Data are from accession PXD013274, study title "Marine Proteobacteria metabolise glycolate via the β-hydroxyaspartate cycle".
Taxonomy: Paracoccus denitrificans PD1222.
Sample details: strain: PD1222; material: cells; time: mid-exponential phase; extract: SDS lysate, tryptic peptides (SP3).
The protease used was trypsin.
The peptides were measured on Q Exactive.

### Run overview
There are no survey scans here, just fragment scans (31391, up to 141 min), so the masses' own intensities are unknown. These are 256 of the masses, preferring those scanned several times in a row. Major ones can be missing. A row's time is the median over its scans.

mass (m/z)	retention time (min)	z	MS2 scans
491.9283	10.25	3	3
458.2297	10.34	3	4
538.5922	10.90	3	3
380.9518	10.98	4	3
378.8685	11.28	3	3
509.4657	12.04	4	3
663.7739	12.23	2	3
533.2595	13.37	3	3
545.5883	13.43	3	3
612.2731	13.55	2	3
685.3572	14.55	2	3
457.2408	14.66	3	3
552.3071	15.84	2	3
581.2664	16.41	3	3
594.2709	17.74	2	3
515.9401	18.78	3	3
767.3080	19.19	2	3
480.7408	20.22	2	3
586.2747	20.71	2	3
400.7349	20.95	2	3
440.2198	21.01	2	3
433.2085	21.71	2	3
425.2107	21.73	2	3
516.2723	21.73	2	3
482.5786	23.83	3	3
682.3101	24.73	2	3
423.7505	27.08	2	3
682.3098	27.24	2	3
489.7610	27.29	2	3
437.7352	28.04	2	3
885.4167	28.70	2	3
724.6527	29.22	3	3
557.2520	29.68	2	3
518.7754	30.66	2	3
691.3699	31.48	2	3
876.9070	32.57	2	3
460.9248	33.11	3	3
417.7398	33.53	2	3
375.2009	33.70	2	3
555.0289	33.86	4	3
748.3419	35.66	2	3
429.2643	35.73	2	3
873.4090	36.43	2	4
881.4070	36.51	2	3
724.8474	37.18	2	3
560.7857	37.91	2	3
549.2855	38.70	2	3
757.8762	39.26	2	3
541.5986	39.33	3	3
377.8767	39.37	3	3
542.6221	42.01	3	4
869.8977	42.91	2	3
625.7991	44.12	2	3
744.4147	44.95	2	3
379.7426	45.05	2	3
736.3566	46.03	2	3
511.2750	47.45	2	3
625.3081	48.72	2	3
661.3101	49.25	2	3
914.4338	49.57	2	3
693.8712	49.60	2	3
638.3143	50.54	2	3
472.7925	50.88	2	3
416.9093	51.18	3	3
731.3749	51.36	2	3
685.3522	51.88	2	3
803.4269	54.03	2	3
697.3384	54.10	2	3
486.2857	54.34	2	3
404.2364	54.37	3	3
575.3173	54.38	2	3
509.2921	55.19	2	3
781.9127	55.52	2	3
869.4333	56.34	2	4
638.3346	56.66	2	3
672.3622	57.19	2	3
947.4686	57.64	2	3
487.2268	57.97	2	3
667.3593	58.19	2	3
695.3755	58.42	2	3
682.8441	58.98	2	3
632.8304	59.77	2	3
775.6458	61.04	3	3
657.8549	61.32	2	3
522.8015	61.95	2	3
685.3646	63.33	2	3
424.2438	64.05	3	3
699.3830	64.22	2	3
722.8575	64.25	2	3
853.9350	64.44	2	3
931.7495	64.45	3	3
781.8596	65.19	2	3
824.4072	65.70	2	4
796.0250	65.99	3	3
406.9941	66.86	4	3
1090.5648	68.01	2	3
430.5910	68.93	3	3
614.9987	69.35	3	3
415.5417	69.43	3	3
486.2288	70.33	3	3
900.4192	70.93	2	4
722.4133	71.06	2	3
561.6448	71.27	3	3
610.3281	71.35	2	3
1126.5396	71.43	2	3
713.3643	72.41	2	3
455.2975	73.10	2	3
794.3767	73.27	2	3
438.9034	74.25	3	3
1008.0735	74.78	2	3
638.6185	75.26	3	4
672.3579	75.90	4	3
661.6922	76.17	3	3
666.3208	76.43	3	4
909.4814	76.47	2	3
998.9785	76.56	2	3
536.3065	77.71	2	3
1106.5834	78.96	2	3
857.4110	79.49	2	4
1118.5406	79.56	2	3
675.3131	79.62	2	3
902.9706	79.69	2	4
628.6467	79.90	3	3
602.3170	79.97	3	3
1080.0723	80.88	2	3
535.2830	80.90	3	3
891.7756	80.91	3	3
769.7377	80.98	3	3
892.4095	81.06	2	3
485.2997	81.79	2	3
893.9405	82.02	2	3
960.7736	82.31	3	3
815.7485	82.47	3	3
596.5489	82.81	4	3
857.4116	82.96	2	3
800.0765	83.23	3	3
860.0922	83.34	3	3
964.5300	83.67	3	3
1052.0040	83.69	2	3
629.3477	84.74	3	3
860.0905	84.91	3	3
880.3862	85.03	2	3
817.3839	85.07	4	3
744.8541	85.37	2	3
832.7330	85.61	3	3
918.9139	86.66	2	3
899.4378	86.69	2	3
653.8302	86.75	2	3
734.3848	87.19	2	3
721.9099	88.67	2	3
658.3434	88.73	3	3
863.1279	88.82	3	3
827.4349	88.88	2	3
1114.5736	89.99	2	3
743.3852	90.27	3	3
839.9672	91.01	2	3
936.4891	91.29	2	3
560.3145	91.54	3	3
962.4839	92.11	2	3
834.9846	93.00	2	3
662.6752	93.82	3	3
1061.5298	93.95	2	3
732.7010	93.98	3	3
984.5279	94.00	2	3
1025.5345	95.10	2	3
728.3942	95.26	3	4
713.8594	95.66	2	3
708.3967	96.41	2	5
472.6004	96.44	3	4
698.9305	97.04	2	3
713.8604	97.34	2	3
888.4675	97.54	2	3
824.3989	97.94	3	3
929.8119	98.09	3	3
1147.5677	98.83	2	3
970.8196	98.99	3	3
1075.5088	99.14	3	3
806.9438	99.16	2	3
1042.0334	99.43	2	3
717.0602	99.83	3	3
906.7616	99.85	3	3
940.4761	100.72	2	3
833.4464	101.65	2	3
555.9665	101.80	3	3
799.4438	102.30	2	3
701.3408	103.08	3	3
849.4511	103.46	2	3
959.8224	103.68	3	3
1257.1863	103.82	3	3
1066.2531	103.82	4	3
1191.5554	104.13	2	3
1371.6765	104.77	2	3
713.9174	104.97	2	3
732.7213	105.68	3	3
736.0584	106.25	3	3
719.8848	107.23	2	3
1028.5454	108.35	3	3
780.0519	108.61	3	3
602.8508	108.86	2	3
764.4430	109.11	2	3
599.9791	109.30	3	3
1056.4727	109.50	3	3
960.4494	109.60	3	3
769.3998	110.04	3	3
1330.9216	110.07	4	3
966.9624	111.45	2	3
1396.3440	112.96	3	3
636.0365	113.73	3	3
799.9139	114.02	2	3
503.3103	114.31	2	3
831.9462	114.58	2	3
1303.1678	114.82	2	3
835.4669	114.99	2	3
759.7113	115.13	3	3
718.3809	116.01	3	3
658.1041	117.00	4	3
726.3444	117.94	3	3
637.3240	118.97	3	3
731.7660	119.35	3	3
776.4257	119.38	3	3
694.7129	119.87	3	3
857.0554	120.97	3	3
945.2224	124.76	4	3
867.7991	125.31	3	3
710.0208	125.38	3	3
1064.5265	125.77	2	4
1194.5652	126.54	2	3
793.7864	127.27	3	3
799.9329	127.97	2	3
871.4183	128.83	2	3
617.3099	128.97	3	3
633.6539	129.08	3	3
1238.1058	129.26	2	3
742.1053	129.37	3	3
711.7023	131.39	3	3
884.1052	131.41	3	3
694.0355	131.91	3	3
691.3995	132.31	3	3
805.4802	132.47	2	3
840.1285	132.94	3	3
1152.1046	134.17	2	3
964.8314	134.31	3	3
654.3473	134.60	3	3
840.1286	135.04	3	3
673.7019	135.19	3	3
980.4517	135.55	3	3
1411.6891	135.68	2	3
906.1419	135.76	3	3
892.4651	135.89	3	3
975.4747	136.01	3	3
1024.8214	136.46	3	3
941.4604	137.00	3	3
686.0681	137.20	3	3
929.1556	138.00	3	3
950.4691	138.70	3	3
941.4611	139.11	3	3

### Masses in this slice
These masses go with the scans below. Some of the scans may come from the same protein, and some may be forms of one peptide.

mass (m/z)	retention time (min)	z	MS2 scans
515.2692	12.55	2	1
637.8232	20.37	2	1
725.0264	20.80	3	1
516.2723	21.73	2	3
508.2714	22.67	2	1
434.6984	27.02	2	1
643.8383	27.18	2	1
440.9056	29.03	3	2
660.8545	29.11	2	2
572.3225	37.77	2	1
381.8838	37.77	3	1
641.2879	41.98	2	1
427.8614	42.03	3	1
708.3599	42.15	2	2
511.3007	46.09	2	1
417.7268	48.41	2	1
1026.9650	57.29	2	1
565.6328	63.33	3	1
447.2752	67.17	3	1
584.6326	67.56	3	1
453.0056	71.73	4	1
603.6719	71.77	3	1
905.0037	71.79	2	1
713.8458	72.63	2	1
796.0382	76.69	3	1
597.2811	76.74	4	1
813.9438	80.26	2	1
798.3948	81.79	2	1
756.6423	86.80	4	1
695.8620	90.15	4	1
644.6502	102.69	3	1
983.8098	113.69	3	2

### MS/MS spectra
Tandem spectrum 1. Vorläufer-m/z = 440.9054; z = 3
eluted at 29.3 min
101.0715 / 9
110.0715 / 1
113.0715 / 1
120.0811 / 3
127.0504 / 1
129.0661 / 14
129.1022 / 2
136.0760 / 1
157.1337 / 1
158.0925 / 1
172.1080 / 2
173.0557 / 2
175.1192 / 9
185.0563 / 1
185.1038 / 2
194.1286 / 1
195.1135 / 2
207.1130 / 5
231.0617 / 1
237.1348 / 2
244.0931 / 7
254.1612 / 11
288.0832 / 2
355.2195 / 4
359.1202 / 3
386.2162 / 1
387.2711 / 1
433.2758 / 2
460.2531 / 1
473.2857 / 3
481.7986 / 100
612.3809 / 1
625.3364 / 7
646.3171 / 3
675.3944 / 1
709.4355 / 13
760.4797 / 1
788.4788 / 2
Leading candidate: AGDDPRPPQVLR [firm, 99%]
Peak labels: 101.0715 [a2], 129.0661 [b2], 158.0925 [y1-NH3], 173.0557 [GD internal], 175.1192 [y1], 195.1135 [PP internal], 231.0617 [DD internal], 244.0931 [b3], 254.1612 [PR internal], 288.0832 [GDD internal], 355.2195 [y6++], 359.1202 [b4], 387.2711 [y3], 433.2758 [y7++], 473.2857 [y8-NH3++], 481.7986 [y8++], 612.3809 [y5], 625.3364 [y11++], 675.3944 [PRPPQV internal], 709.4355 [y6]

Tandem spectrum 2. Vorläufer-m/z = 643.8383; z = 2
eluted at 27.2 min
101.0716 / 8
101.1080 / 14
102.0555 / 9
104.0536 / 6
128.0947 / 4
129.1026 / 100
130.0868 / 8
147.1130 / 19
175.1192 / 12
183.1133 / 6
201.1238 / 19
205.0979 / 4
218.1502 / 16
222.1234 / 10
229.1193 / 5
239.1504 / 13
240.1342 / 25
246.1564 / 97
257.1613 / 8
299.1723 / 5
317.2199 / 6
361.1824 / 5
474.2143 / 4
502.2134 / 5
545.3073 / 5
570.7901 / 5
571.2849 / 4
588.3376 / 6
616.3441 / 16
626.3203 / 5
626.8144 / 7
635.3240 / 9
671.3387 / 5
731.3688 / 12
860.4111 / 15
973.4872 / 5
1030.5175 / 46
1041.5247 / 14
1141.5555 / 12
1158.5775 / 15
Leading candidate: KQGLEDAALDAR [firm, 99%]
Peak labels: 101.0716 [imm(Q)], 101.1080 [a1], 102.0555 [imm(E)], 175.1192 [y1], 201.1238 [LD-CO internal], 229.1193 [LD internal], 239.1504 [b2-H2O], 240.1342 [b2-NH3], 246.1564 [y2], 257.1613 [b2], 299.1723 [QGL internal], 361.1824 [y3], 545.3073 [y5], 570.7901 [y11-H2O++], 616.3441 [y6], 635.3240 [p-NH3++], 671.3387 [b6], 731.3688 [y7], 860.4111 [y8], 973.4872 [y9], 1030.5175 [y10], 1041.5247 [b10], 1141.5555 [y11-NH3], 1158.5775 [y11]

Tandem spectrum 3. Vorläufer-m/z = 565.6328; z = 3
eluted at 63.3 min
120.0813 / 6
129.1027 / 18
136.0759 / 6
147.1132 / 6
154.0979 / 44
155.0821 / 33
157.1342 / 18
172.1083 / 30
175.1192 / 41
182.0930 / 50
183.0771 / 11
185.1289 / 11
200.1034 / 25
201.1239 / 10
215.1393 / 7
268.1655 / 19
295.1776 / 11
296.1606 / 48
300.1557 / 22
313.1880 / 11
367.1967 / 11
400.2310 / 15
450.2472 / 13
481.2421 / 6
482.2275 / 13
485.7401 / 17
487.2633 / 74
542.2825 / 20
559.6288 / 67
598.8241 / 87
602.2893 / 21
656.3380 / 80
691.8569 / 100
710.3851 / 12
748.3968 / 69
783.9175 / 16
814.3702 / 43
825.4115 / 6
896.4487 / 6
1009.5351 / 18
Leading candidate: QALADLLRPDDSPGAR [firm, 99%]
Peak labels: 155.0821 [PG internal], 157.1342 [AL-CO internal], 172.1083 [a2], 175.1192 [y1], 182.0930 [b2-H2O], 183.0771 [b2-NH3], 185.1289 [AL internal], 200.1034 [b2], 295.1776 [b3-H2O], 296.1606 [b3-NH3], 300.1557 [LAD internal], 313.1880 [b3], 367.1967 [b4-NH3], 400.2310 [y4], 481.2421 [b5-H2O], 482.2275 [b5-NH3], 485.7401 [y9++], 487.2633 [y5], 542.2825 [y10++], 559.6288 [p-H2O+++], 598.8241 [y11++], 602.2893 [y6], 656.3380 [y12++], 691.8569 [y13++], 748.3968 [y14++], 783.9175 [y15++], 814.3702 [y8]

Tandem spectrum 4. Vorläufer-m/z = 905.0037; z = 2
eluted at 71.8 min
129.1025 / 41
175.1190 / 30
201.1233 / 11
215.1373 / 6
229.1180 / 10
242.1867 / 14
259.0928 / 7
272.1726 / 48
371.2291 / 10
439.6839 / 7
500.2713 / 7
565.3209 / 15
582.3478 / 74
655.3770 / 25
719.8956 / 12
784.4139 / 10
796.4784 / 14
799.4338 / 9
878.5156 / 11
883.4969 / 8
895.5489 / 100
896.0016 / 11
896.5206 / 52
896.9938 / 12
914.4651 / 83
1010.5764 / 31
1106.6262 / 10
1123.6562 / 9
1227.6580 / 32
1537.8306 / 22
Leading candidate: LKEEWLDVTLPGRPR [firm, 99%]
Peak labels: 175.1190 [y1], 201.1233 [VT internal], 215.1373 [TL internal], 229.1180 [LD internal], 242.1867 [b2], 259.0928 [EE internal], 272.1726 [y2], 371.2291 [b3], 500.2713 [b4], 565.3209 [y5-NH3], 582.3478 [y5], 655.3770 [y11++], 719.8956 [y12++], 784.4139 [y13++], 796.4784 [y7], 799.4338 [b6], 878.5156 [y8-NH3], 895.5489 [y8], 896.0016 [p-H2O++], 914.4651 [b7], 1010.5764 [y9], 1106.6262 [y10-NH3], 1123.6562 [y10], 1227.6580 [b10], 1537.8306 [b13]

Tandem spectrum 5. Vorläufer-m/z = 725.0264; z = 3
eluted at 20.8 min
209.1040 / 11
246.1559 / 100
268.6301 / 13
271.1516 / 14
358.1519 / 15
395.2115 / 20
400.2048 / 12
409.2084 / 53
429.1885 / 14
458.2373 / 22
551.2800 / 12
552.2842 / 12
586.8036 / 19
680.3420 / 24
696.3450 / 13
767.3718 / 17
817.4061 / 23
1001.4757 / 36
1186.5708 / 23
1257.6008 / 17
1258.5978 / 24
Leading candidate: NRPGPASHVANASFATHPDAR [firm, 99%]
Peak labels: 246.1559 [y2], 271.1516 [b2], 400.2048 [b8-H2O++], 409.2084 [b8++], 458.2373 [y4], 551.2800 [b11++], 586.8036 [b12++], 680.3420 [b7], 696.3450 [y6], 767.3718 [y7], 817.4061 [b8], 1001.4757 [y9], 1186.5708 [y11], 1257.6008 [y12], 1258.5978 [y12 isotope]

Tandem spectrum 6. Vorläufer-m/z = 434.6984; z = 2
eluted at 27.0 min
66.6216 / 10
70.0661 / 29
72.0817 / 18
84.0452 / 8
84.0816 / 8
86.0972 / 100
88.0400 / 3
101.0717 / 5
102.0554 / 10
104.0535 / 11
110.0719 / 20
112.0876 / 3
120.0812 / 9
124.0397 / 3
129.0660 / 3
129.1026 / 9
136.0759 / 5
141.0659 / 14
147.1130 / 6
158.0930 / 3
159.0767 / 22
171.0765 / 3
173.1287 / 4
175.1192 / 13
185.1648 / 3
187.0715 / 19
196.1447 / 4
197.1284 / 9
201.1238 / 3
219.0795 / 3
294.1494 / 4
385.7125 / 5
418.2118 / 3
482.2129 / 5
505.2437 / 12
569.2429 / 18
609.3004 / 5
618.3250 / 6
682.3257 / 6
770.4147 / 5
Leading candidate: GEISGMM[+15.9949]K [good, 95%]
Peak labels: 84.0452 [imm(E-H2O)], 84.0816 [imm(K-NH3)], 86.0972 [imm(L/I)], 102.0554 [imm(E)], 104.0535 [imm(M)], 129.1026 [y1-H2O], 147.1130 [y1], 159.0767 [a2], 173.1287 [IS-CO internal], 187.0715 [b2], 201.1238 [IS internal], 294.1494 [y2], 418.2118 [y4-CH4SO], 482.2129 [y4], 505.2437 [y5-CH4SO], 569.2429 [y5], 618.3250 [y6-CH4SO], 682.3257 [y6]

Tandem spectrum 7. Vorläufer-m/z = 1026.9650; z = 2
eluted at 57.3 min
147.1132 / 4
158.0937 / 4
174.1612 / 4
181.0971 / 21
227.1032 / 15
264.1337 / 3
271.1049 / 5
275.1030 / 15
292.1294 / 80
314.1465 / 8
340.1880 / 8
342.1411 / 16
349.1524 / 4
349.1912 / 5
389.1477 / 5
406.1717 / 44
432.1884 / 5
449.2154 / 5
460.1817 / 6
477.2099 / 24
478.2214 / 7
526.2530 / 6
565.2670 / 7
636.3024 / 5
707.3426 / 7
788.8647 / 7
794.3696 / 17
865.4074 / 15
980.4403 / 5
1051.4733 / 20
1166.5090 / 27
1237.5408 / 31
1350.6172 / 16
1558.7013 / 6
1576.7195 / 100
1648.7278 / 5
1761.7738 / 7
Leading candidate: YQNAPELADADASAASEAMK [firm, 99%]
Peak labels: 147.1132 [y1], 227.1032 [PE internal], 264.1337 [a2], 275.1030 [b2-NH3], 292.1294 [b2], 314.1465 [QNA internal], 340.1880 [PEL internal], 349.1912 [y3], 389.1477 [b3-NH3], 406.1717 [b3], 449.2154 [a4], 460.1817 [b4-NH3], 477.2099 [b4], 526.2530 [PELAD internal], 565.2670 [y5], 636.3024 [y6], 707.3426 [y7], 788.8647 [y16++], 794.3696 [y8], 865.4074 [y9], 980.4403 [y10], 1051.4733 [y11], 1166.5090 [y12], 1237.5408 [y13], 1350.6172 [y14], 1558.7013 [y16-H2O], 1576.7195 [y16]

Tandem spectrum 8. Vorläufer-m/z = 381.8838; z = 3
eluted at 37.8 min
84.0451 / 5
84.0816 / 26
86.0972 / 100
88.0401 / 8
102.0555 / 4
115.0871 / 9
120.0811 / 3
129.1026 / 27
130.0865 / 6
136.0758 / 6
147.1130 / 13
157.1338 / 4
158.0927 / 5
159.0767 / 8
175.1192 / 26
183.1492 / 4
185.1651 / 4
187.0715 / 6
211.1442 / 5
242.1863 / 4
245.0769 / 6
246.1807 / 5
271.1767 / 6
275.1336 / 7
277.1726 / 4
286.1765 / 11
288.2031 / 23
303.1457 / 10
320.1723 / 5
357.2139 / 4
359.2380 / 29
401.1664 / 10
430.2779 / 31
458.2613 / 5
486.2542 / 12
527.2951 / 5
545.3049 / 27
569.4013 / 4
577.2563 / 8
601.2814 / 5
Leading candidate: LKDEIDAALR [firm, 98%]
Peak labels: 84.0451 [imm(E-H2O)], 84.0816 [imm(K-NH3)], 86.0972 [imm(L/I)], 88.0401 [imm(D)], 102.0555 [imm(E)], 158.0927 [y1-NH3], 159.0767 [DA-CO internal], 175.1192 [y1], 187.0715 [DA internal], 242.1863 [b2], 245.0769 [DE internal], 271.1767 [y2-NH3], 288.2031 [y2], 357.2139 [b3], 359.2380 [y3], 430.2779 [y4], 458.2613 [a4], 486.2542 [b4], 527.2951 [y5-H2O], 545.3049 [y5]

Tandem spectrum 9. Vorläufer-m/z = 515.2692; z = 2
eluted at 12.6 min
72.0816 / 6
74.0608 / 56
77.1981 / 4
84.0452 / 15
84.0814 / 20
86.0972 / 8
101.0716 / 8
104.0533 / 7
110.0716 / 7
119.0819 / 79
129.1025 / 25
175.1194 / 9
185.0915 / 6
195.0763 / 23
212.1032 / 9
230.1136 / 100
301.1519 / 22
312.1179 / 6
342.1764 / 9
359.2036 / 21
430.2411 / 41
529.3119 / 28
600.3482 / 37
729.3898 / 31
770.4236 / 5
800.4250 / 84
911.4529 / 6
Leading candidate: TQAEAVAPSR [firm, 99%]
Peak labels: 72.0816 [imm(V)], 74.0608 [a1], 84.0452 [imm(E-H2O)], 101.0716 [imm(Q)], 175.1194 [y1], 185.0915 [PS internal], 212.1032 [b2-H2O], 230.1136 [b2], 301.1519 [b3], 342.1764 [y3-NH3], 359.2036 [y3], 430.2411 [y4], 529.3119 [y5], 600.3482 [y6], 729.3898 [y7], 800.4250 [y8], 911.4529 [y9-NH3]

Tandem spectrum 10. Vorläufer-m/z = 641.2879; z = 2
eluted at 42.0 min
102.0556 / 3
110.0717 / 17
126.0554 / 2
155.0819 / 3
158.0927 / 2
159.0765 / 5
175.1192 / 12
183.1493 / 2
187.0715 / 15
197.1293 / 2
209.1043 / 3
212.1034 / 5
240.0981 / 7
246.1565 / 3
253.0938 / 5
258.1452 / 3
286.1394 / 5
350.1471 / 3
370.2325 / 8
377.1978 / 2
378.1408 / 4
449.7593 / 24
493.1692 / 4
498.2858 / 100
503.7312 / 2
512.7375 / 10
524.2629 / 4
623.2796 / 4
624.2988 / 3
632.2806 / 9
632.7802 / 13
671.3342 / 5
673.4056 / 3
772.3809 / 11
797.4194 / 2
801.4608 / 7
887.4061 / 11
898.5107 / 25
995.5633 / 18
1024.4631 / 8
Leading candidate: QEHDTFFMAR [firm, 99%]
Peak labels: 102.0556 [imm(E)], 110.0717 [imm(H)], 158.0927 [y1-NH3], 175.1192 [y1], 240.0981 [b2-H2O], 246.1565 [y2], 377.1978 [y3], 378.1408 [b3-NH3], 493.1692 [b4-NH3], 503.7312 [y8-H2O++], 512.7375 [y8++], 524.2629 [y4], 632.2806 [p-H2O++], 632.7802 [p-NH3++], 671.3342 [y5], 772.3809 [y6], 887.4061 [y7], 1024.4631 [y8]
Likely also present: GEVPPGASLQVAR, 2+, precursor 640.85. Ions: 187.0715 [b2], 286.1394 [b3], 801.4608 [y8], 898.5107 [y9], 995.5633 [y10]

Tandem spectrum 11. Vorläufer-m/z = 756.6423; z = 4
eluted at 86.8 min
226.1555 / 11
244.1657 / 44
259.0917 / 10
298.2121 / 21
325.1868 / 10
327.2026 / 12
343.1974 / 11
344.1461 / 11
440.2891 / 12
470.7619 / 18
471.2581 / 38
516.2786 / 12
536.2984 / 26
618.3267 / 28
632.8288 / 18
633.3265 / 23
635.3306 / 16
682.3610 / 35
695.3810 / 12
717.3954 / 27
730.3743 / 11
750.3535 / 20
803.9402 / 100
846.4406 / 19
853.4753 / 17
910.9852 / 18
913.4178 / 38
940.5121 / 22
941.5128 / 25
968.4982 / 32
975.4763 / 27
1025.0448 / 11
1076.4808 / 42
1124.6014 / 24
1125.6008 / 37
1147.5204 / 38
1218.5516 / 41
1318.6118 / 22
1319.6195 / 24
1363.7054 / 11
Leading candidate: DKGAVFVEELDDVPSDRPVIFSAHGVPK [good, 90%]
Peak labels: 226.1555 [y2-H2O], 244.1657 [y2], 259.0917 [EE internal], 344.1461 [LDD internal], 471.2581 [b5], 536.2984 [y15+++], 618.3267 [b6], 695.3810 [y7], 717.3954 [b7], 803.9402 [y15++], 846.4406 [b8], 853.4753 [y16++], 910.9852 [y17++], 968.4982 [y18++], 975.4763 [b9], 1025.0448 [y19++], 1318.6118 [b12], 1319.6195 [b12 isotope]
Likely also present: GAITLAENTGLTPSPLDVTGNPK, 3+, precursor 756.07. Ions: 343.1974 [b4], 516.2786 [y5], 730.3743 [y7], 940.5121 [y9], 1124.6014 [y11]

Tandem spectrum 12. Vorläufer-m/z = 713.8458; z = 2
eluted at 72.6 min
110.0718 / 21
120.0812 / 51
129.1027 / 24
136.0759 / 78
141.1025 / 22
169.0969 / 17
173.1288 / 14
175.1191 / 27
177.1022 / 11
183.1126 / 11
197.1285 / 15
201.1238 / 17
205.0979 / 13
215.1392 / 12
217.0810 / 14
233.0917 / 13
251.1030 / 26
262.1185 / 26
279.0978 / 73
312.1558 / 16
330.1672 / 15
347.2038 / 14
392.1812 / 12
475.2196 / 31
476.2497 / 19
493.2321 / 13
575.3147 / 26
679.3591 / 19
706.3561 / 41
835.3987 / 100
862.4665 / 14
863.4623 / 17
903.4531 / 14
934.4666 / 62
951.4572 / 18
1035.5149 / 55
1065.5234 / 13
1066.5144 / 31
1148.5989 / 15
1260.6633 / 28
Leading candidate: YDLTVEMVETAR [firm, 99%]
Peak labels: 136.0759 [imm(Y)], 173.1288 [TV-CO internal], 175.1191 [y1], 183.1126 [TV-H2O internal], 197.1285 [LT-H2O internal], 201.1238 [TV internal], 215.1392 [LT internal], 251.1030 [a2], 279.0978 [b2], 312.1558 [DLT-H2O internal], 330.1672 [DLT internal], 347.2038 [y3], 392.1812 [b3], 475.2196 [b4-H2O], 476.2497 [y4], 493.2321 [b4], 575.3147 [y5], 706.3561 [y6], 835.3987 [y7], 934.4666 [y8], 951.4572 [b8], 1035.5149 [y9], 1148.5989 [y10]

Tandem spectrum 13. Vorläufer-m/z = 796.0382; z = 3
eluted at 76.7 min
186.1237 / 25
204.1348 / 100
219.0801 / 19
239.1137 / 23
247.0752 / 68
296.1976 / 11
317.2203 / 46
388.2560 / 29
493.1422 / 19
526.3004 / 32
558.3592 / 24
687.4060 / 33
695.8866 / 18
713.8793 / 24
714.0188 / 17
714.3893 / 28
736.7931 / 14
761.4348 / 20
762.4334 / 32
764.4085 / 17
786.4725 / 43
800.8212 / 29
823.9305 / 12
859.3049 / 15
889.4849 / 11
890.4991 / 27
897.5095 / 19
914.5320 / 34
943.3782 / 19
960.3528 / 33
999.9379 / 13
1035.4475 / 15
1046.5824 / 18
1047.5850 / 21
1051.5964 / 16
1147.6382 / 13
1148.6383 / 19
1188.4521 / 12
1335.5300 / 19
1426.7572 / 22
Leading candidate: MDMDQTHTPMFHQVEGLALGK [firm, 99%]
Peak labels: 186.1237 [y2-H2O], 204.1348 [y2], 219.0801 [a2], 239.1137 [TH internal], 247.0752 [b2], 317.2203 [y3], 388.2560 [y4], 493.1422 [b4], 526.3004 [y10++], 558.3592 [y6], 687.4060 [y7], 713.8793 [y13++], 714.0188 [y19+++], 736.7931 [b12++], 764.4085 [y14++], 786.4725 [y8], 800.8212 [b13++], 823.9305 [y15-H2O++], 859.3049 [b7], 897.5095 [y9-NH3], 914.5320 [y9], 943.3782 [b16++], 960.3528 [b8], 999.9379 [b17++], 1035.4475 [b18++], 1051.5964 [y10], 1188.4521 [b10], 1335.5300 [b11], 1426.7572 [y13]

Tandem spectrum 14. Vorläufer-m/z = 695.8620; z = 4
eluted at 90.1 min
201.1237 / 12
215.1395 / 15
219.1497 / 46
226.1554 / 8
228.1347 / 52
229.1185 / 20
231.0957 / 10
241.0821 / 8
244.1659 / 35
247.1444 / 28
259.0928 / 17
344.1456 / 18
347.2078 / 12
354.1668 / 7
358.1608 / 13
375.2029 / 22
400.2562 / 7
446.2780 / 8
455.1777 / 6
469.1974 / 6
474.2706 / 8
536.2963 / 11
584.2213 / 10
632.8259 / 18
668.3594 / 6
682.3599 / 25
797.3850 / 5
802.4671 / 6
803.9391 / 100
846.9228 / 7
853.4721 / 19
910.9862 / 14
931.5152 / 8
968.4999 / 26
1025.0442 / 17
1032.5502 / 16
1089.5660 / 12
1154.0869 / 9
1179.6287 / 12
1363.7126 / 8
Against scan 11, this peptide measures about 243.12 Da lighter. Recurring here: that scan's y2, y15++, y15+++, y16++, y17++, y18++ and y19++. Shifted by that mass: that scan's b5 to 228.1347 (b3 here), b6 to 375.2029 (b4 here), b7 to 474.2706 (b5 here).
Leading candidate: GAVFVEELDDVPSDRPVIFSAHGVPK [good, 90%]
Peak labels: 201.1237 [VE-CO internal], 219.1497 [VF-CO internal], 226.1554 [y2-H2O], 228.1347 [b3], 229.1185 [VE internal], 231.0957 [EE-CO internal], 241.0821 [EE-H2O internal], 244.1659 [y2], 247.1444 [VF internal], 259.0928 [EE internal], 344.1456 [LDD internal], 347.2078 [a4], 358.1608 [VEE internal], 375.2029 [b4], 400.2562 [y4], 446.2780 [a5], 474.2706 [b5], 536.2963 [y15+++], 803.9391 [y15++], 853.4721 [y16++], 910.9862 [y17++], 968.4999 [y18++], 1025.0442 [y19++], 1089.5660 [y20++], 1154.0869 [y21++]

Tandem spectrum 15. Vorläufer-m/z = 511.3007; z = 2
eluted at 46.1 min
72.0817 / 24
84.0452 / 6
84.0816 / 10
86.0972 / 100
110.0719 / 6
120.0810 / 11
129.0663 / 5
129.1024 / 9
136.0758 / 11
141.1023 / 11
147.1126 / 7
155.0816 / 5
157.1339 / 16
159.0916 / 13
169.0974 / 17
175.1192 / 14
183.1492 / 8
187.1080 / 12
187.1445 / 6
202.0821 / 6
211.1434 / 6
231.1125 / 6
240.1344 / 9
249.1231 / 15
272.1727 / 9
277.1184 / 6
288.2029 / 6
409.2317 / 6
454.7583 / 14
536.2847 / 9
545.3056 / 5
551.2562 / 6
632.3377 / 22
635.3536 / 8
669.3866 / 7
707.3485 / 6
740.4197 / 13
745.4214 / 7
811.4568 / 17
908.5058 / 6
Leading candidate: LPAAFLHPR [firm, 99%]
Peak labels: 86.0972 [imm(L/I)], 110.0719 [imm(H)], 120.0810 [imm(F)], 141.1023 [PA-CO internal], 169.0974 [PA internal], 175.1192 [y1], 183.1492 [a2], 211.1434 [b2], 240.1344 [PAA internal], 272.1727 [y2], 409.2317 [y3], 454.7583 [y8++], 669.3866 [y5], 740.4197 [y6], 811.4568 [y7], 908.5058 [y8]

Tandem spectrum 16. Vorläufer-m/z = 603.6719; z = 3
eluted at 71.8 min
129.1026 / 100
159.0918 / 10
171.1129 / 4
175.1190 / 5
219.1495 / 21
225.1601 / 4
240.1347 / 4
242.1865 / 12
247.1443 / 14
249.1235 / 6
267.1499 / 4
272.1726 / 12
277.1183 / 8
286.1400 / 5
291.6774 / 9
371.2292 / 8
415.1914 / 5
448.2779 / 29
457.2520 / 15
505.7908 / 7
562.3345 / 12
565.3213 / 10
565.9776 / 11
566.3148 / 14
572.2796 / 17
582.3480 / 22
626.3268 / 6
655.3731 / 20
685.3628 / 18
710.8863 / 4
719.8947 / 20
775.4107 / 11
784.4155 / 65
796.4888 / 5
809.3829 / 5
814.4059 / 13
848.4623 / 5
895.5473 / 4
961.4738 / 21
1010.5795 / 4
The same neutral mass as scan 4, in a different charge state and at about the same time. Recurring here: scan 4's y1, y2, y5, y8, y9, y11++, y12++ and y13++.
Leading candidate: LKEEWLDVTLPGRPR [firm, 99%]
Peak labels: 159.0918 [imm(W)], 175.1190 [y1], 225.1601 [b2-NH3], 242.1865 [b2], 272.1726 [y2], 291.6774 [y5++], 371.2292 [b3], 448.2779 [y8++], 505.7908 [y9++], 562.3345 [y10++], 565.3213 [y5-NH3], 565.9776 [y14+++], 566.3148 [y14+++ isotope], 582.3480 [y5], 655.3731 [y11++], 710.8863 [y12-H2O++], 719.8947 [y12++], 775.4107 [y13-H2O++], 784.4155 [y13++], 848.4623 [y14++], 895.5473 [y8], 1010.5795 [y9]

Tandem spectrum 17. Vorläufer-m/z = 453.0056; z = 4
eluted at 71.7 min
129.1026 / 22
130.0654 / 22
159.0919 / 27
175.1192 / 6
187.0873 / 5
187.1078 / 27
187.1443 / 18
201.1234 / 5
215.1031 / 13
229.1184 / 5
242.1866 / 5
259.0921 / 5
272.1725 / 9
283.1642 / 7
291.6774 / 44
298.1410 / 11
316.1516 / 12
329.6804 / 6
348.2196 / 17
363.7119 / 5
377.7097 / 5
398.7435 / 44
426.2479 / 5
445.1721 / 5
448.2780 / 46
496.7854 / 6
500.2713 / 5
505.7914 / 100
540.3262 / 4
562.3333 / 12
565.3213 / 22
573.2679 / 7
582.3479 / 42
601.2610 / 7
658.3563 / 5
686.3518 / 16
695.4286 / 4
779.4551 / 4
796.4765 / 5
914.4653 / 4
The same neutral mass as scan 4, in a different charge state and at about the same time. Recurring here: that scan's b2, b4, b7, y1, y2, y5 and y7.
Leading candidate: LKEEWLDVTLPGRPR [firm, 99%]
Peak labels: 159.0919 [imm(W)], 175.1192 [y1], 187.1078 [DV-CO internal], 201.1234 [VT internal], 215.1031 [DV internal], 229.1184 [LD internal], 242.1866 [b2], 259.0921 [EE internal], 272.1725 [y2], 283.1642 [y5-NH3++], 291.6774 [y5++], 298.1410 [DVT-H2O internal], 316.1516 [DVT internal], 348.2196 [y6++], 398.7435 [y7++], 445.1721 [EEW internal], 448.2780 [y8++], 496.7854 [y9-H2O++], 500.2713 [b4], 505.7914 [y9++], 562.3333 [y10++], 565.3213 [y5-NH3], 573.2679 [KEEW internal], 582.3479 [y5], 658.3563 [a5], 686.3518 [b5], 695.4286 [y6], 779.4551 [y7-NH3], 796.4765 [y7], 914.4653 [b7]

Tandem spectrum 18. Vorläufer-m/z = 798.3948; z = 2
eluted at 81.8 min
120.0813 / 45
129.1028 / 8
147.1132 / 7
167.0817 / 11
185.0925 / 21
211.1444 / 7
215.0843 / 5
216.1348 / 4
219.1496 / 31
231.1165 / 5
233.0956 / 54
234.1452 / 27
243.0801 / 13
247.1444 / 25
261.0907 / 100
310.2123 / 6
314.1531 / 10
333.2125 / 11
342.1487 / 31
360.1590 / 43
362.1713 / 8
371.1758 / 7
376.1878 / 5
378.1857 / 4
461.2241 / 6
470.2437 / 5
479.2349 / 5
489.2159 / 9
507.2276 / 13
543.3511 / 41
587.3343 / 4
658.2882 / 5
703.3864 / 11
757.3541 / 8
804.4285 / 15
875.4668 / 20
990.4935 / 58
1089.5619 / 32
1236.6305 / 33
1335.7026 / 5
Leading candidate: EMVFVDATC[+57.0215]PLVSK [firm, 99%]
Peak labels: 120.0813 [imm(F)], 129.1028 [y1-H2O], 147.1132 [y1], 211.1444 [PL internal], 216.1348 [y2-H2O], 219.1496 [VF-CO internal], 231.1165 [MV internal], 233.0956 [a2], 234.1452 [y2], 243.0801 [b2-H2O], 247.1444 [VF internal], 261.0907 [b2], 310.2123 [PLV internal], 333.2125 [y3], 342.1487 [b3-H2O], 360.1590 [b3], 362.1713 [FVD internal], 371.1758 [C[+57.0215]PL internal], 378.1857 [MVF internal], 470.2437 [C[+57.0215]PLV internal], 479.2349 [a4], 489.2159 [b4-H2O], 507.2276 [b4], 543.3511 [y5], 703.3864 [y6], 804.4285 [y7], 875.4668 [y8], 990.4935 [y9], 1089.5619 [y10], 1236.6305 [y11], 1335.7026 [y12]

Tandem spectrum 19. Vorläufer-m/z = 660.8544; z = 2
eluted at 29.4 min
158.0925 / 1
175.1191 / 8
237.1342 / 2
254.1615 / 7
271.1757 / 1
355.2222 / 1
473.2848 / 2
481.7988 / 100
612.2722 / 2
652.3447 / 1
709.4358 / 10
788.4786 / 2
The same neutral mass as scan 1, at another charge and at about the same time. The peaks in common include that scan's y1, y6, y6++ and y8++.
Leading candidate: AGDDPRPPQVLR [good, 90%]
Peak labels: 158.0925 [y1-NH3], 175.1191 [y1], 254.1615 [PR internal], 271.1757 [y2-NH3], 355.2222 [y6++], 473.2848 [y8-NH3++], 481.7988 [y8++], 612.2722 [b6], 652.3447 [p-NH3++], 709.4358 [y6]

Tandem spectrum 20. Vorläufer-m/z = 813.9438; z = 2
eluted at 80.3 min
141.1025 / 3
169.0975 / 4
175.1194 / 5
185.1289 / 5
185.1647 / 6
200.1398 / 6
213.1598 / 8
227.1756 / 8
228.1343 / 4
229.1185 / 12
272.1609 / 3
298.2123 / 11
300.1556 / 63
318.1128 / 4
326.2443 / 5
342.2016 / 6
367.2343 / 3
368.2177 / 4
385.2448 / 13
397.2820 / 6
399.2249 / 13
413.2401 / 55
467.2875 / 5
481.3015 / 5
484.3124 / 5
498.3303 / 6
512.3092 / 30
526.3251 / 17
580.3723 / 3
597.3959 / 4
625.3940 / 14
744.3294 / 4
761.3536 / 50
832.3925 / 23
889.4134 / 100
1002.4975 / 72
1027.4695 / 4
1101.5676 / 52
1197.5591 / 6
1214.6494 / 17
Leading candidate: IDALLVIGAPNSSNSR [firm, 99%]
Peak labels: 141.1025 [AP-CO internal], 169.0975 [AP internal], 175.1194 [y1], 185.1289 [AL internal], 185.1647 [LV-CO internal], 213.1598 [LV internal], 227.1756 [LL internal], 229.1185 [b2], 272.1609 [a3], 298.2123 [ALL internal], 300.1556 [b3], 326.2443 [LLV internal], 385.2448 [a4], 397.2820 [ALLV internal], 413.2401 [b4], 498.3303 [a5], 526.3251 [b5], 597.3959 [a6], 625.3940 [b6], 744.3294 [y7-NH3], 761.3536 [y7], 832.3925 [y8], 889.4134 [y9], 1002.4975 [y10], 1101.5676 [y11], 1214.6494 [y12]

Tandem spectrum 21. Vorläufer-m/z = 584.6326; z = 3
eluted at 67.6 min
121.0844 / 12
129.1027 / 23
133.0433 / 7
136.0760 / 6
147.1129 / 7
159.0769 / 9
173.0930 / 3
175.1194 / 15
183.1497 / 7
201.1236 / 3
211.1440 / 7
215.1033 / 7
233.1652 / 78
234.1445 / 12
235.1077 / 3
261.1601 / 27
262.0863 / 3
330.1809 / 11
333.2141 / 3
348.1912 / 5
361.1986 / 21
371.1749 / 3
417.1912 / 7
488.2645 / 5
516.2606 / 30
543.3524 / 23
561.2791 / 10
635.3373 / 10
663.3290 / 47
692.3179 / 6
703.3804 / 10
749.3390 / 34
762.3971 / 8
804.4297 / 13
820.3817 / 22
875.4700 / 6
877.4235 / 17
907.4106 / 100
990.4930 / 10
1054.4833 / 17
Against scan 18, the neutral mass is about 156.10 Da heavier. Shared peaks include that scan's y1, y2, y3, y5, y6, y7, y8 and y9. Shifted by that mass: scan 18's b2 to 417.1912 (b3 here), b3 to 516.2606 (b4 here), b4 to 663.3290 (b5 here).
Leading candidate: REMVFVDATC[+57.0215]PLVSK [firm, 99%]
Peak labels: 129.1027 [y1-H2O], 133.0433 [imm(C(cam))], 147.1129 [y1], 234.1445 [y2], 333.2141 [y3], 371.1749 [C[+57.0215]PL internal], 417.1912 [b3], 488.2645 [a4], 516.2606 [b4], 543.3524 [y5], 635.3373 [a5], 663.3290 [b5], 703.3804 [y6], 762.3971 [b6], 804.4297 [y7], 875.4700 [y8], 877.4235 [b7], 990.4930 [y9]
Likely also present: IFSAGMAEWR, 2+, precursor 584.29. Ions: 175.1194 [y1], 261.1601 [b2], 348.1912 [b3], 361.1986 [y2], 561.2791 [y4], 692.3179 [y5], 749.3390 [y6], 820.3817 [y7], 907.4106 [y8], 1054.4833 [y9]

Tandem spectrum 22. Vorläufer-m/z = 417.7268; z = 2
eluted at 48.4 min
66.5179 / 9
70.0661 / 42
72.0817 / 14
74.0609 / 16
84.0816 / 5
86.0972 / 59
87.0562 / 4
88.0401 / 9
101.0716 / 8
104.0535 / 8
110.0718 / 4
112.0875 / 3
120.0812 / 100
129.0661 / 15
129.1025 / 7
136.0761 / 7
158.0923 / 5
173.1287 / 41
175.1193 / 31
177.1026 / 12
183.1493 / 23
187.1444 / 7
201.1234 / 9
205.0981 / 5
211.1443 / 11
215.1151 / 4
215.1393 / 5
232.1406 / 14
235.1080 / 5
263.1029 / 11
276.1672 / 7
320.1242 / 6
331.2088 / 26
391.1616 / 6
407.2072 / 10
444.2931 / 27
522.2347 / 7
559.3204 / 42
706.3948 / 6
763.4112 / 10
Leading candidate: AGFDIVGR [firm, 99%]
Peak labels: 72.0817 [imm(V)], 86.0972 [imm(L/I)], 88.0401 [imm(D)], 101.0716 [a2], 112.0875 [imm(R-NH3)], 120.0812 [imm(F)], 129.0661 [b2], 158.0923 [y1-NH3], 175.1193 [y1], 177.1026 [GF-CO internal], 205.0981 [GF internal], 215.1151 [y2-NH3], 232.1406 [y2], 235.1080 [FD-CO internal], 263.1029 [FD internal], 320.1242 [GFD internal], 331.2088 [y3], 391.1616 [b4], 444.2931 [y4], 559.3204 [y5], 706.3948 [y6], 763.4112 [y7]

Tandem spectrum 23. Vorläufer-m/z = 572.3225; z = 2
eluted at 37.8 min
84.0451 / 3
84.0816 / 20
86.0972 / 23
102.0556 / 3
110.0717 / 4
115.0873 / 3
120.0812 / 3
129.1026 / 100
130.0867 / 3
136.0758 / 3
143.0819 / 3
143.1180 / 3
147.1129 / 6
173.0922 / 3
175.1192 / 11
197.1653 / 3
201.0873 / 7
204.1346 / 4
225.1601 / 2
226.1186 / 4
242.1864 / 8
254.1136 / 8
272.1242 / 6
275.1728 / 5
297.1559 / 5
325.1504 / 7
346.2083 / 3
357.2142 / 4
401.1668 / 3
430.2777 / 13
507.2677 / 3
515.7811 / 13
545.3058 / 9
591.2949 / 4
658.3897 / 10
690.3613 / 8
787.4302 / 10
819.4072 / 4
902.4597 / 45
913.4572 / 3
The same neutral mass as scan 8, in a different charge state and at about the same time. Recurring here: scan 8's b2, b3, y1, y4 and y5.
Leading candidate: LKDEIDAALR [firm, 99%]
Peak labels: 84.0451 [imm(E-H2O)], 84.0816 [imm(K-NH3)], 86.0972 [imm(L/I)], 102.0556 [imm(E)], 175.1192 [y1], 225.1601 [b2-NH3], 242.1864 [b2], 357.2142 [b3], 430.2777 [y4], 507.2677 [y9-NH3++], 515.7811 [y9++], 545.3058 [y5], 658.3897 [y6], 787.4302 [y7], 902.4597 [y8]

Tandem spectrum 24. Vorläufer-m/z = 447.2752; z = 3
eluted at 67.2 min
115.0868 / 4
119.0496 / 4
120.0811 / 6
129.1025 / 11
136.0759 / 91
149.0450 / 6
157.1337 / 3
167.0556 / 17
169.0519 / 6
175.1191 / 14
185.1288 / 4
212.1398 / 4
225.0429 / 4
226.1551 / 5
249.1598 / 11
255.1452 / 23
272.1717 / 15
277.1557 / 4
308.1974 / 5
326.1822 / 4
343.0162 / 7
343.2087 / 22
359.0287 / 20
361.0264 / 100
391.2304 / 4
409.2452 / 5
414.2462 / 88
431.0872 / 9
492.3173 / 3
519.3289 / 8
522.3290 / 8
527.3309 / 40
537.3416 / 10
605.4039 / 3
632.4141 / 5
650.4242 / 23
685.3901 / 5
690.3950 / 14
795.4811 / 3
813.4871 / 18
Leading candidate: KPPLTLYLAAPR [firm, 99%]
Peak labels: 136.0759 [imm(Y)], 157.1337 [LA-CO internal], 175.1191 [y1], 185.1288 [LA internal], 226.1551 [b2], 249.1598 [LY-CO internal], 255.1452 [y2-NH3], 272.1717 [y2], 277.1557 [LY internal], 308.1974 [PPL internal], 326.1822 [y3-NH3], 343.2087 [y3], 409.2452 [PPLT internal], 414.2462 [y4], 519.3289 [b5-H2O], 522.3290 [PPLTL internal], 527.3309 [y5], 537.3416 [b5], 632.4141 [b6-H2O], 650.4242 [b6], 685.3901 [PPLTLY internal], 690.3950 [y6], 795.4811 [b7-H2O], 813.4871 [b7]

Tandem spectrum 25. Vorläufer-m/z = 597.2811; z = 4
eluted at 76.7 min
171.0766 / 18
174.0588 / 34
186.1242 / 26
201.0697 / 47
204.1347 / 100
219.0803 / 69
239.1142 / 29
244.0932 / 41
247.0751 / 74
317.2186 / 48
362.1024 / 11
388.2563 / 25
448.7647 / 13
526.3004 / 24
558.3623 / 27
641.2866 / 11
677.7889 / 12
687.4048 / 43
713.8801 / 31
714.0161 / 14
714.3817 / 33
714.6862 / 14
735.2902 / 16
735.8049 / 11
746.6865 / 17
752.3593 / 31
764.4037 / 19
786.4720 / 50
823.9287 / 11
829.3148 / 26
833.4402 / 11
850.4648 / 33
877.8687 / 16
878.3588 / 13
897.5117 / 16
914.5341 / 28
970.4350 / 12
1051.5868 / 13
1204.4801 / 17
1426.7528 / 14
Same neutral mass as scan 13, at another charge and at about the same time. The peaks in common include that scan's y8, y9, y10, y10++, y13, y13++, y14++ and y19+++.
Leading candidate: MDMDQTHTPMFHQVEGLALGK [firm, 99%]
Peak labels: 186.1242 [y2-H2O], 204.1347 [y2], 219.0803 [a2], 239.1142 [TH internal], 244.0932 [DQ internal], 247.0751 [b2], 317.2186 [y3], 362.1024 [DMD internal], 388.2563 [y4], 448.7647 [y9-H2O++], 526.3004 [y10++], 558.3623 [y6], 641.2866 [PMFHQ internal], 687.4048 [y7], 713.8801 [y13++], 714.0161 [y19+++], 714.3817 [y13++ isotope], 752.3593 [y20+++], 764.4037 [y14++], 786.4720 [y8], 823.9287 [y15-H2O++], 897.5117 [y9-NH3], 914.5341 [y9], 1051.5868 [y10], 1426.7528 [y13]

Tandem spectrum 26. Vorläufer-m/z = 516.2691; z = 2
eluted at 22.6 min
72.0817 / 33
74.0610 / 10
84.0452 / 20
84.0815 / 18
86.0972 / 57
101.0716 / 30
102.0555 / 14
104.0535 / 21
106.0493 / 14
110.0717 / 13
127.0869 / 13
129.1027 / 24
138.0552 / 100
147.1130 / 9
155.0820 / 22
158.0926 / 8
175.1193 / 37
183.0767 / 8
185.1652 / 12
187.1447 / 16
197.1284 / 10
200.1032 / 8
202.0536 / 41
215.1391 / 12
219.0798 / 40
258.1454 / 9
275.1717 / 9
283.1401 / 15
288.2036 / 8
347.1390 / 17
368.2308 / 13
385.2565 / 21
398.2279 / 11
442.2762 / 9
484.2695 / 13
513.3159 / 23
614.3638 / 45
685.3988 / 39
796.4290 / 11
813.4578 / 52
Leading candidate: AM[+15.9949]QATGAPIR [firm, 99%]
Peak labels: 74.0610 [imm(T)], 84.0452 [imm(Q-NH3)], 86.0972 [imm(L/I)], 101.0716 [imm(Q)], 104.0535 [imm(M)], 155.0820 [b2-CH4SO], 158.0926 [y1-NH3], 175.1193 [y1], 200.1032 [QA internal], 219.0798 [b2], 283.1401 [b3-CH4SO], 288.2036 [y2], 347.1390 [b3], 368.2308 [y3-NH3], 385.2565 [y3], 398.2279 [y8-H2O++], 484.2695 [p-CH4SO++], 513.3159 [y5], 614.3638 [y6], 685.3988 [y7], 796.4290 [y8-NH3], 813.4578 [y8]

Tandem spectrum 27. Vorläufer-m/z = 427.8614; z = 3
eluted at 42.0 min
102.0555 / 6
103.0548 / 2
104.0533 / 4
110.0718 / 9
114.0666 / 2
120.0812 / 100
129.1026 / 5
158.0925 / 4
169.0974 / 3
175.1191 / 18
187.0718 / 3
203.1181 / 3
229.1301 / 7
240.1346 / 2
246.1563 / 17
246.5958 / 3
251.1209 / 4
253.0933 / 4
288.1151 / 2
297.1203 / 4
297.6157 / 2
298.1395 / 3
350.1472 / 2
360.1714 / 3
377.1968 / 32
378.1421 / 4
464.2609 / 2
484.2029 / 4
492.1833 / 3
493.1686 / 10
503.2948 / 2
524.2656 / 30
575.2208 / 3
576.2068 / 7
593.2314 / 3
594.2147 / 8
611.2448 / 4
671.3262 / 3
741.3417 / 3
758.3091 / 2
Same neutral mass as scan 10, at another charge and at about the same time. Shared peaks include scan 10's y1, y2, y3 and y4.
Leading candidate: QEHDTFFMAR [firm, 99%]
Peak labels: 102.0555 [imm(E)], 104.0533 [imm(M)], 110.0718 [imm(H)], 120.0812 [imm(F)], 158.0925 [y1-NH3], 175.1191 [y1], 229.1301 [y2-NH3], 246.1563 [y2], 246.5958 [b4-H2O++], 253.0933 [HD internal], 297.1203 [b5-H2O++], 360.1714 [y3-NH3], 377.1968 [y3], 378.1421 [b3-NH3], 492.1833 [b4-H2O], 493.1686 [b4-NH3], 524.2656 [y4], 593.2314 [b5-H2O], 594.2147 [b5-NH3], 611.2448 [b5], 758.3091 [b6]

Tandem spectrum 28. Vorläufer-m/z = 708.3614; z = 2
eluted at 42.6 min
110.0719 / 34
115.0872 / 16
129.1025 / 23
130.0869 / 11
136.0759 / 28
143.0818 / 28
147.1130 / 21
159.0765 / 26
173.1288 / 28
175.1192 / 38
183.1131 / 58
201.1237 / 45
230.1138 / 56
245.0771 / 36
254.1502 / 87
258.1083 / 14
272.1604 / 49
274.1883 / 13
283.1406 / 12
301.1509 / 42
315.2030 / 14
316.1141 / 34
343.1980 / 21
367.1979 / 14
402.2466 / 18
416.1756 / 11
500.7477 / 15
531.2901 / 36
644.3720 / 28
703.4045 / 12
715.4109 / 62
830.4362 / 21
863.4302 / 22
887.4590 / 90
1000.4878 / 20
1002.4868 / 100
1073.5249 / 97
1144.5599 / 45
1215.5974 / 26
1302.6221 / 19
Leading candidate: ISAAADGDALEQVR [firm, 99%]
Peak labels: 115.0872 [AA-CO internal], 143.0818 [AA internal], 159.0765 [SA internal], 173.1288 [a2], 175.1192 [y1], 183.1131 [b2-H2O], 201.1237 [b2], 230.1138 [SAA internal], 254.1502 [b3-H2O], 258.1083 [EQ internal], 272.1604 [b3], 274.1883 [y2], 301.1509 [SAAA internal], 315.2030 [a4], 343.1980 [b4], 402.2466 [y3], 531.2901 [y4], 644.3720 [y5], 715.4109 [y6], 830.4362 [y7], 887.4590 [y8], 1002.4868 [y9], 1073.5249 [y10], 1144.5599 [y11], 1215.5974 [y12], 1302.6221 [y13]

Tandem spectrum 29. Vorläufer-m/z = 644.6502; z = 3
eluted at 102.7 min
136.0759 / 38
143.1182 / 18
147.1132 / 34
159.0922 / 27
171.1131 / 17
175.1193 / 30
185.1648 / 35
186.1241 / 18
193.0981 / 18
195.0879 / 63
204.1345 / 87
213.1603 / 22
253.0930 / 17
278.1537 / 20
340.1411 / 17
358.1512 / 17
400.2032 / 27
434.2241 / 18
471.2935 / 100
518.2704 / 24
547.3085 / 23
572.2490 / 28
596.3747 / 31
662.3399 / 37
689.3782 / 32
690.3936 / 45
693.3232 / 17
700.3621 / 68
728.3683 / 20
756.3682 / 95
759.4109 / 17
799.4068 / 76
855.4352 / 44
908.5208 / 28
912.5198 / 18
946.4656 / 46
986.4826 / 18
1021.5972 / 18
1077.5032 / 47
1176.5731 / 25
Leading candidate: HGYVDALVMFHDLTEGK [firm, 99%]
Peak labels: 136.0759 [imm(Y)], 147.1132 [y1], 186.1241 [y2-H2O], 195.0879 [b2], 204.1345 [y2], 253.0930 [HD internal], 340.1411 [b3-H2O], 358.1512 [b3], 400.2032 [y7++], 434.2241 [y4], 547.3085 [y5], 572.2490 [b5], 662.3399 [y6], 693.3232 [b12++], 728.3683 [a7], 756.3682 [b7], 855.4352 [b8], 946.4656 [y8], 986.4826 [b9], 1077.5032 [y9], 1176.5731 [y10]
Likely also present: VLGGGLVPGSAILVGGDPGIGK, 3+, precursor 645.04. Ions: 213.1603 [b2], 471.2935 [y5], 596.3747 [b7], 700.3621 [y8], 908.5208 [b11], 912.5198 [y10]

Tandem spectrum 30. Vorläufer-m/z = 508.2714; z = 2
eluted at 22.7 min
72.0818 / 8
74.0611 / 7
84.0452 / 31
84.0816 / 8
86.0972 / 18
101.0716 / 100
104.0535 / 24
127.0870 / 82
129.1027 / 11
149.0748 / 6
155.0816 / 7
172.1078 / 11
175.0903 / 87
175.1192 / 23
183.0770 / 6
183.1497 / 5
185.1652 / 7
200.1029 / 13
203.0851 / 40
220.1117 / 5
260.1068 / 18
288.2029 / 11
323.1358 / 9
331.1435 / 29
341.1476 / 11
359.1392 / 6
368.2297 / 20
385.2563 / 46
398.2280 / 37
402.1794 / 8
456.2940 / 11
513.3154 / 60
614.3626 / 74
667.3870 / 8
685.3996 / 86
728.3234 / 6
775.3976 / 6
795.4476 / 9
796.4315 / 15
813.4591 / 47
Against scan 26, the neutral mass is about 16.00 Da lighter. Recurring here: that scan's y1, y2, y3, y5, y6, y7 and y8. Moved by the same mass: that scan's b2 to 203.0851, b3 to 331.1435.
Leading candidate: AMQATGAPIR [firm, 99%]
Peak labels: 74.0611 [imm(T)], 84.0452 [imm(Q-NH3)], 86.0972 [imm(L/I)], 101.0716 [imm(Q)], 104.0535 [imm(M)], 172.1078 [QA-CO internal], 175.0903 [a2], 175.1192 [y1], 200.1029 [QA internal], 203.0851 [b2], 260.1068 [MQ internal], 288.2029 [y2], 331.1435 [b3], 368.2297 [y3-NH3], 385.2563 [y3], 398.2280 [y8-H2O++], 402.1794 [b4], 456.2940 [y4], 513.3154 [y5], 614.3626 [y6], 667.3870 [y7-H2O], 685.3996 [y7], 795.4476 [y8-H2O], 796.4315 [y8-NH3], 813.4591 [y8]

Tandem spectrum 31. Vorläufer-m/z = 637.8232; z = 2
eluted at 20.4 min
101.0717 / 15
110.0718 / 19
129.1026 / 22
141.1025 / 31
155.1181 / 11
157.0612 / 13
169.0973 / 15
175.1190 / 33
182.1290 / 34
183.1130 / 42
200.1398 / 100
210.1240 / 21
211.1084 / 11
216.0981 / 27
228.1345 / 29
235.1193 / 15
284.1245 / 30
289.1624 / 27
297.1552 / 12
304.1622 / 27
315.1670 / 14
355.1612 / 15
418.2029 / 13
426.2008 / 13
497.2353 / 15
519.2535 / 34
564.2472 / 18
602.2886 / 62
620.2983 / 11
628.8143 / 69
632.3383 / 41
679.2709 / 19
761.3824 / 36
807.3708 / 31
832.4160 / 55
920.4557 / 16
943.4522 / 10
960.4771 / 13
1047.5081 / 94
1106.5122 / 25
Leading candidate: QVSQAELTENR [firm, 99%]
Peak labels: 101.0717 [a1], 175.1190 [y1], 200.1398 [a2], 210.1240 [b2-H2O], 211.1084 [b2-NH3], 216.0981 [SQ internal], 228.1345 [b2], 289.1624 [y2], 297.1552 [b3-H2O], 315.1670 [b3], 418.2029 [y3], 426.2008 [b4-NH3], 497.2353 [b5-NH3], 519.2535 [y4], 628.8143 [p-H2O++], 632.3383 [y5], 761.3824 [y6], 832.4160 [y7], 943.4522 [y8-NH3], 960.4771 [y8], 1047.5081 [y9]
Likely also present: APGEIKDMEER, 2+, precursor 637.81. Ions: 169.0973 [b2], 304.1622 [y2], 355.1612 [b4], 564.2472 [y4], 679.2709 [y5], 807.3708 [y6], 920.4557 [y7], 1106.5122 [y9]

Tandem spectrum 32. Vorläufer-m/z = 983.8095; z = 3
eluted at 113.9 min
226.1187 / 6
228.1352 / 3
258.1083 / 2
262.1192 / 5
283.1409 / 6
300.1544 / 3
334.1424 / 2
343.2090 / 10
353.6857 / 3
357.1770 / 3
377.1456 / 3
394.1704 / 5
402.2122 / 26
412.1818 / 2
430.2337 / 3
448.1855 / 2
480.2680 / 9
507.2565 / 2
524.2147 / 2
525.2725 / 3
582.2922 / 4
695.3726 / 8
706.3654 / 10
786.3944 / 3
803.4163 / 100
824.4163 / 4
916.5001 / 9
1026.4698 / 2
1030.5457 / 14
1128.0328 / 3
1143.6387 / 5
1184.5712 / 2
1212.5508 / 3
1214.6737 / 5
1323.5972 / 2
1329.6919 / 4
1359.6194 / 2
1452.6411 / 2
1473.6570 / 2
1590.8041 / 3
Leading candidate: VAEGPQIESDWFNFDALNIPPEHPAR [firm, 99%]
Peak labels: 226.1187 [PQ internal], 228.1352 [LN internal], 258.1083 [AEG internal], 262.1192 [FN internal], 283.1409 [GPQ internal], 300.1544 [b3], 334.1424 [FDA internal], 343.2090 [y3], 353.6857 [y6++], 357.1770 [b4], 377.1456 [NFD internal], 402.2122 [y7++], 412.1818 [EGPQ internal], 448.1855 [NFDA internal], 480.2680 [y4], 524.2147 [FNFD internal], 582.2922 [b6], 695.3726 [b7], 706.3654 [y6], 786.3944 [y7-NH3], 803.4163 [y7], 824.4163 [b8], 916.5001 [y8], 1026.4698 [b10], 1030.5457 [y9], 1128.0328 [y19++], 1184.5712 [y20++], 1212.5508 [b11], 1214.6737 [y11], 1329.6919 [y12], 1359.6194 [b12], 1473.6570 [b13], 1590.8041 [y14]

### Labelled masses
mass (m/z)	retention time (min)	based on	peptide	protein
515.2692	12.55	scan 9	TQAEAVAPSR	Peptidoglycan-binding domain 1 protein (A1BBB0)
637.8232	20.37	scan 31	QVSQAELTENR	Peptidoglycan-binding domain 1 protein (A1BBB0)
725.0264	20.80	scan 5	NRPGPASHVANASFATHPDAR	GCN5-related N-acetyltransferase (A1AXZ1)
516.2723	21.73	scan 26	AM[+15.9949]QATGAPIR	pheS
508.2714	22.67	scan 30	AMQATGAPIR	pheS
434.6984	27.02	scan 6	GEISGMM[+15.9949]K	pheS
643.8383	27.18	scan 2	KQGLEDAALDAR	pheS
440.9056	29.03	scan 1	AGDDPRPPQVLR	pheS
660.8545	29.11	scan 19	AGDDPRPPQVLR	pheS
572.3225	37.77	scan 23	LKDEIDAALR	pheS
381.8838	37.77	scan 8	LKDEIDAALR	pheS
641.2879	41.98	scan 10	QEHDTFFMAR	pheS
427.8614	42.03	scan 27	QEHDTFFMAR	pheS
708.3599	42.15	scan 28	ISAAADGDALEQVR	pheS
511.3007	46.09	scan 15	LPAAFLHPR	GCN5-related N-acetyltransferase (A1AXZ1)
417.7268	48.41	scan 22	AGFDIVGR	GCN5-related N-acetyltransferase (A1AXZ1)
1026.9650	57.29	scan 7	YQNAPELADADASAASEAMK	Peptidoglycan-binding domain 1 protein (A1BBB0)
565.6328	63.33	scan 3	QALADLLRPDDSPGAR	Peptidoglycan-binding domain 1 protein (A1BBB0)
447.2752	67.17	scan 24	KPPLTLYLAAPR	ispH
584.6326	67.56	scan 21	REMVFVDATC[+57.0215]PLVSK	ispH
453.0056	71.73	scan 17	LKEEWLDVTLPGRPR	pheS
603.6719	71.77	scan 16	LKEEWLDVTLPGRPR	pheS
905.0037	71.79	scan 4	LKEEWLDVTLPGRPR	pheS
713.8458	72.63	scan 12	YDLTVEMVETAR	ispH
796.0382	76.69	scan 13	MDMDQTHTPMFHQVEGLALGK	pheS
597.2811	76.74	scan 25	MDMDQTHTPMFHQVEGLALGK	pheS
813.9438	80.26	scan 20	IDALLVIGAPNSSNSR	ispH
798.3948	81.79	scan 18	EMVFVDATC[+57.0215]PLVSK	ispH
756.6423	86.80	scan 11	DKGAVFVEELDDVPSDRPVIFSAHGVPK	ispH
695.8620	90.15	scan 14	GAVFVEELDDVPSDRPVIFSAHGVPK	ispH
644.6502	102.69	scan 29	HGYVDALVMFHDLTEGK	GCN5-related N-acetyltransferase (A1AXZ1)
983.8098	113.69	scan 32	VAEGPQIESDWFNFDALNIPPEHPAR	pheS

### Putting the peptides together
- Scans 1, 2, 4, 6, 8, 10, 13, 16, 17, 19, 23, 25, 26, 27, 28, 30 and 32: 10 peptides of Phenylalanine--tRNA ligase alpha subunit (pheS, A1B4B8). These scans cover residues 15-28, 36-43, 63-72, 75-101, 127-174, 184-193 and 203-223 of its 360 residues.
- Scans 3, 7, 9 and 31: 4 peptides of Peptidoglycan-binding domain 1 protein (Pden_4743, A1BBB0). These scans cover residues 67-86, 105-120, 378-388 and 450-459 of its 573 residues.
- Scans 5, 15, 22 and 29: 4 peptides of GCN5-related N-acetyltransferase (Pden_0018, A1AXZ1). These scans cover residues 75-95 and 138-171 of its 173 residues.
- Scans 11, 12, 14, 18, 20, 21 and 24: 7 peptides of 4-hydroxy-3-methylbut-2-enyl diphosphate reductase (ispH, A1B842). These scans cover residues 4-15, 57-84, 93-107, 218-233 and 291-302 of its 316 residues.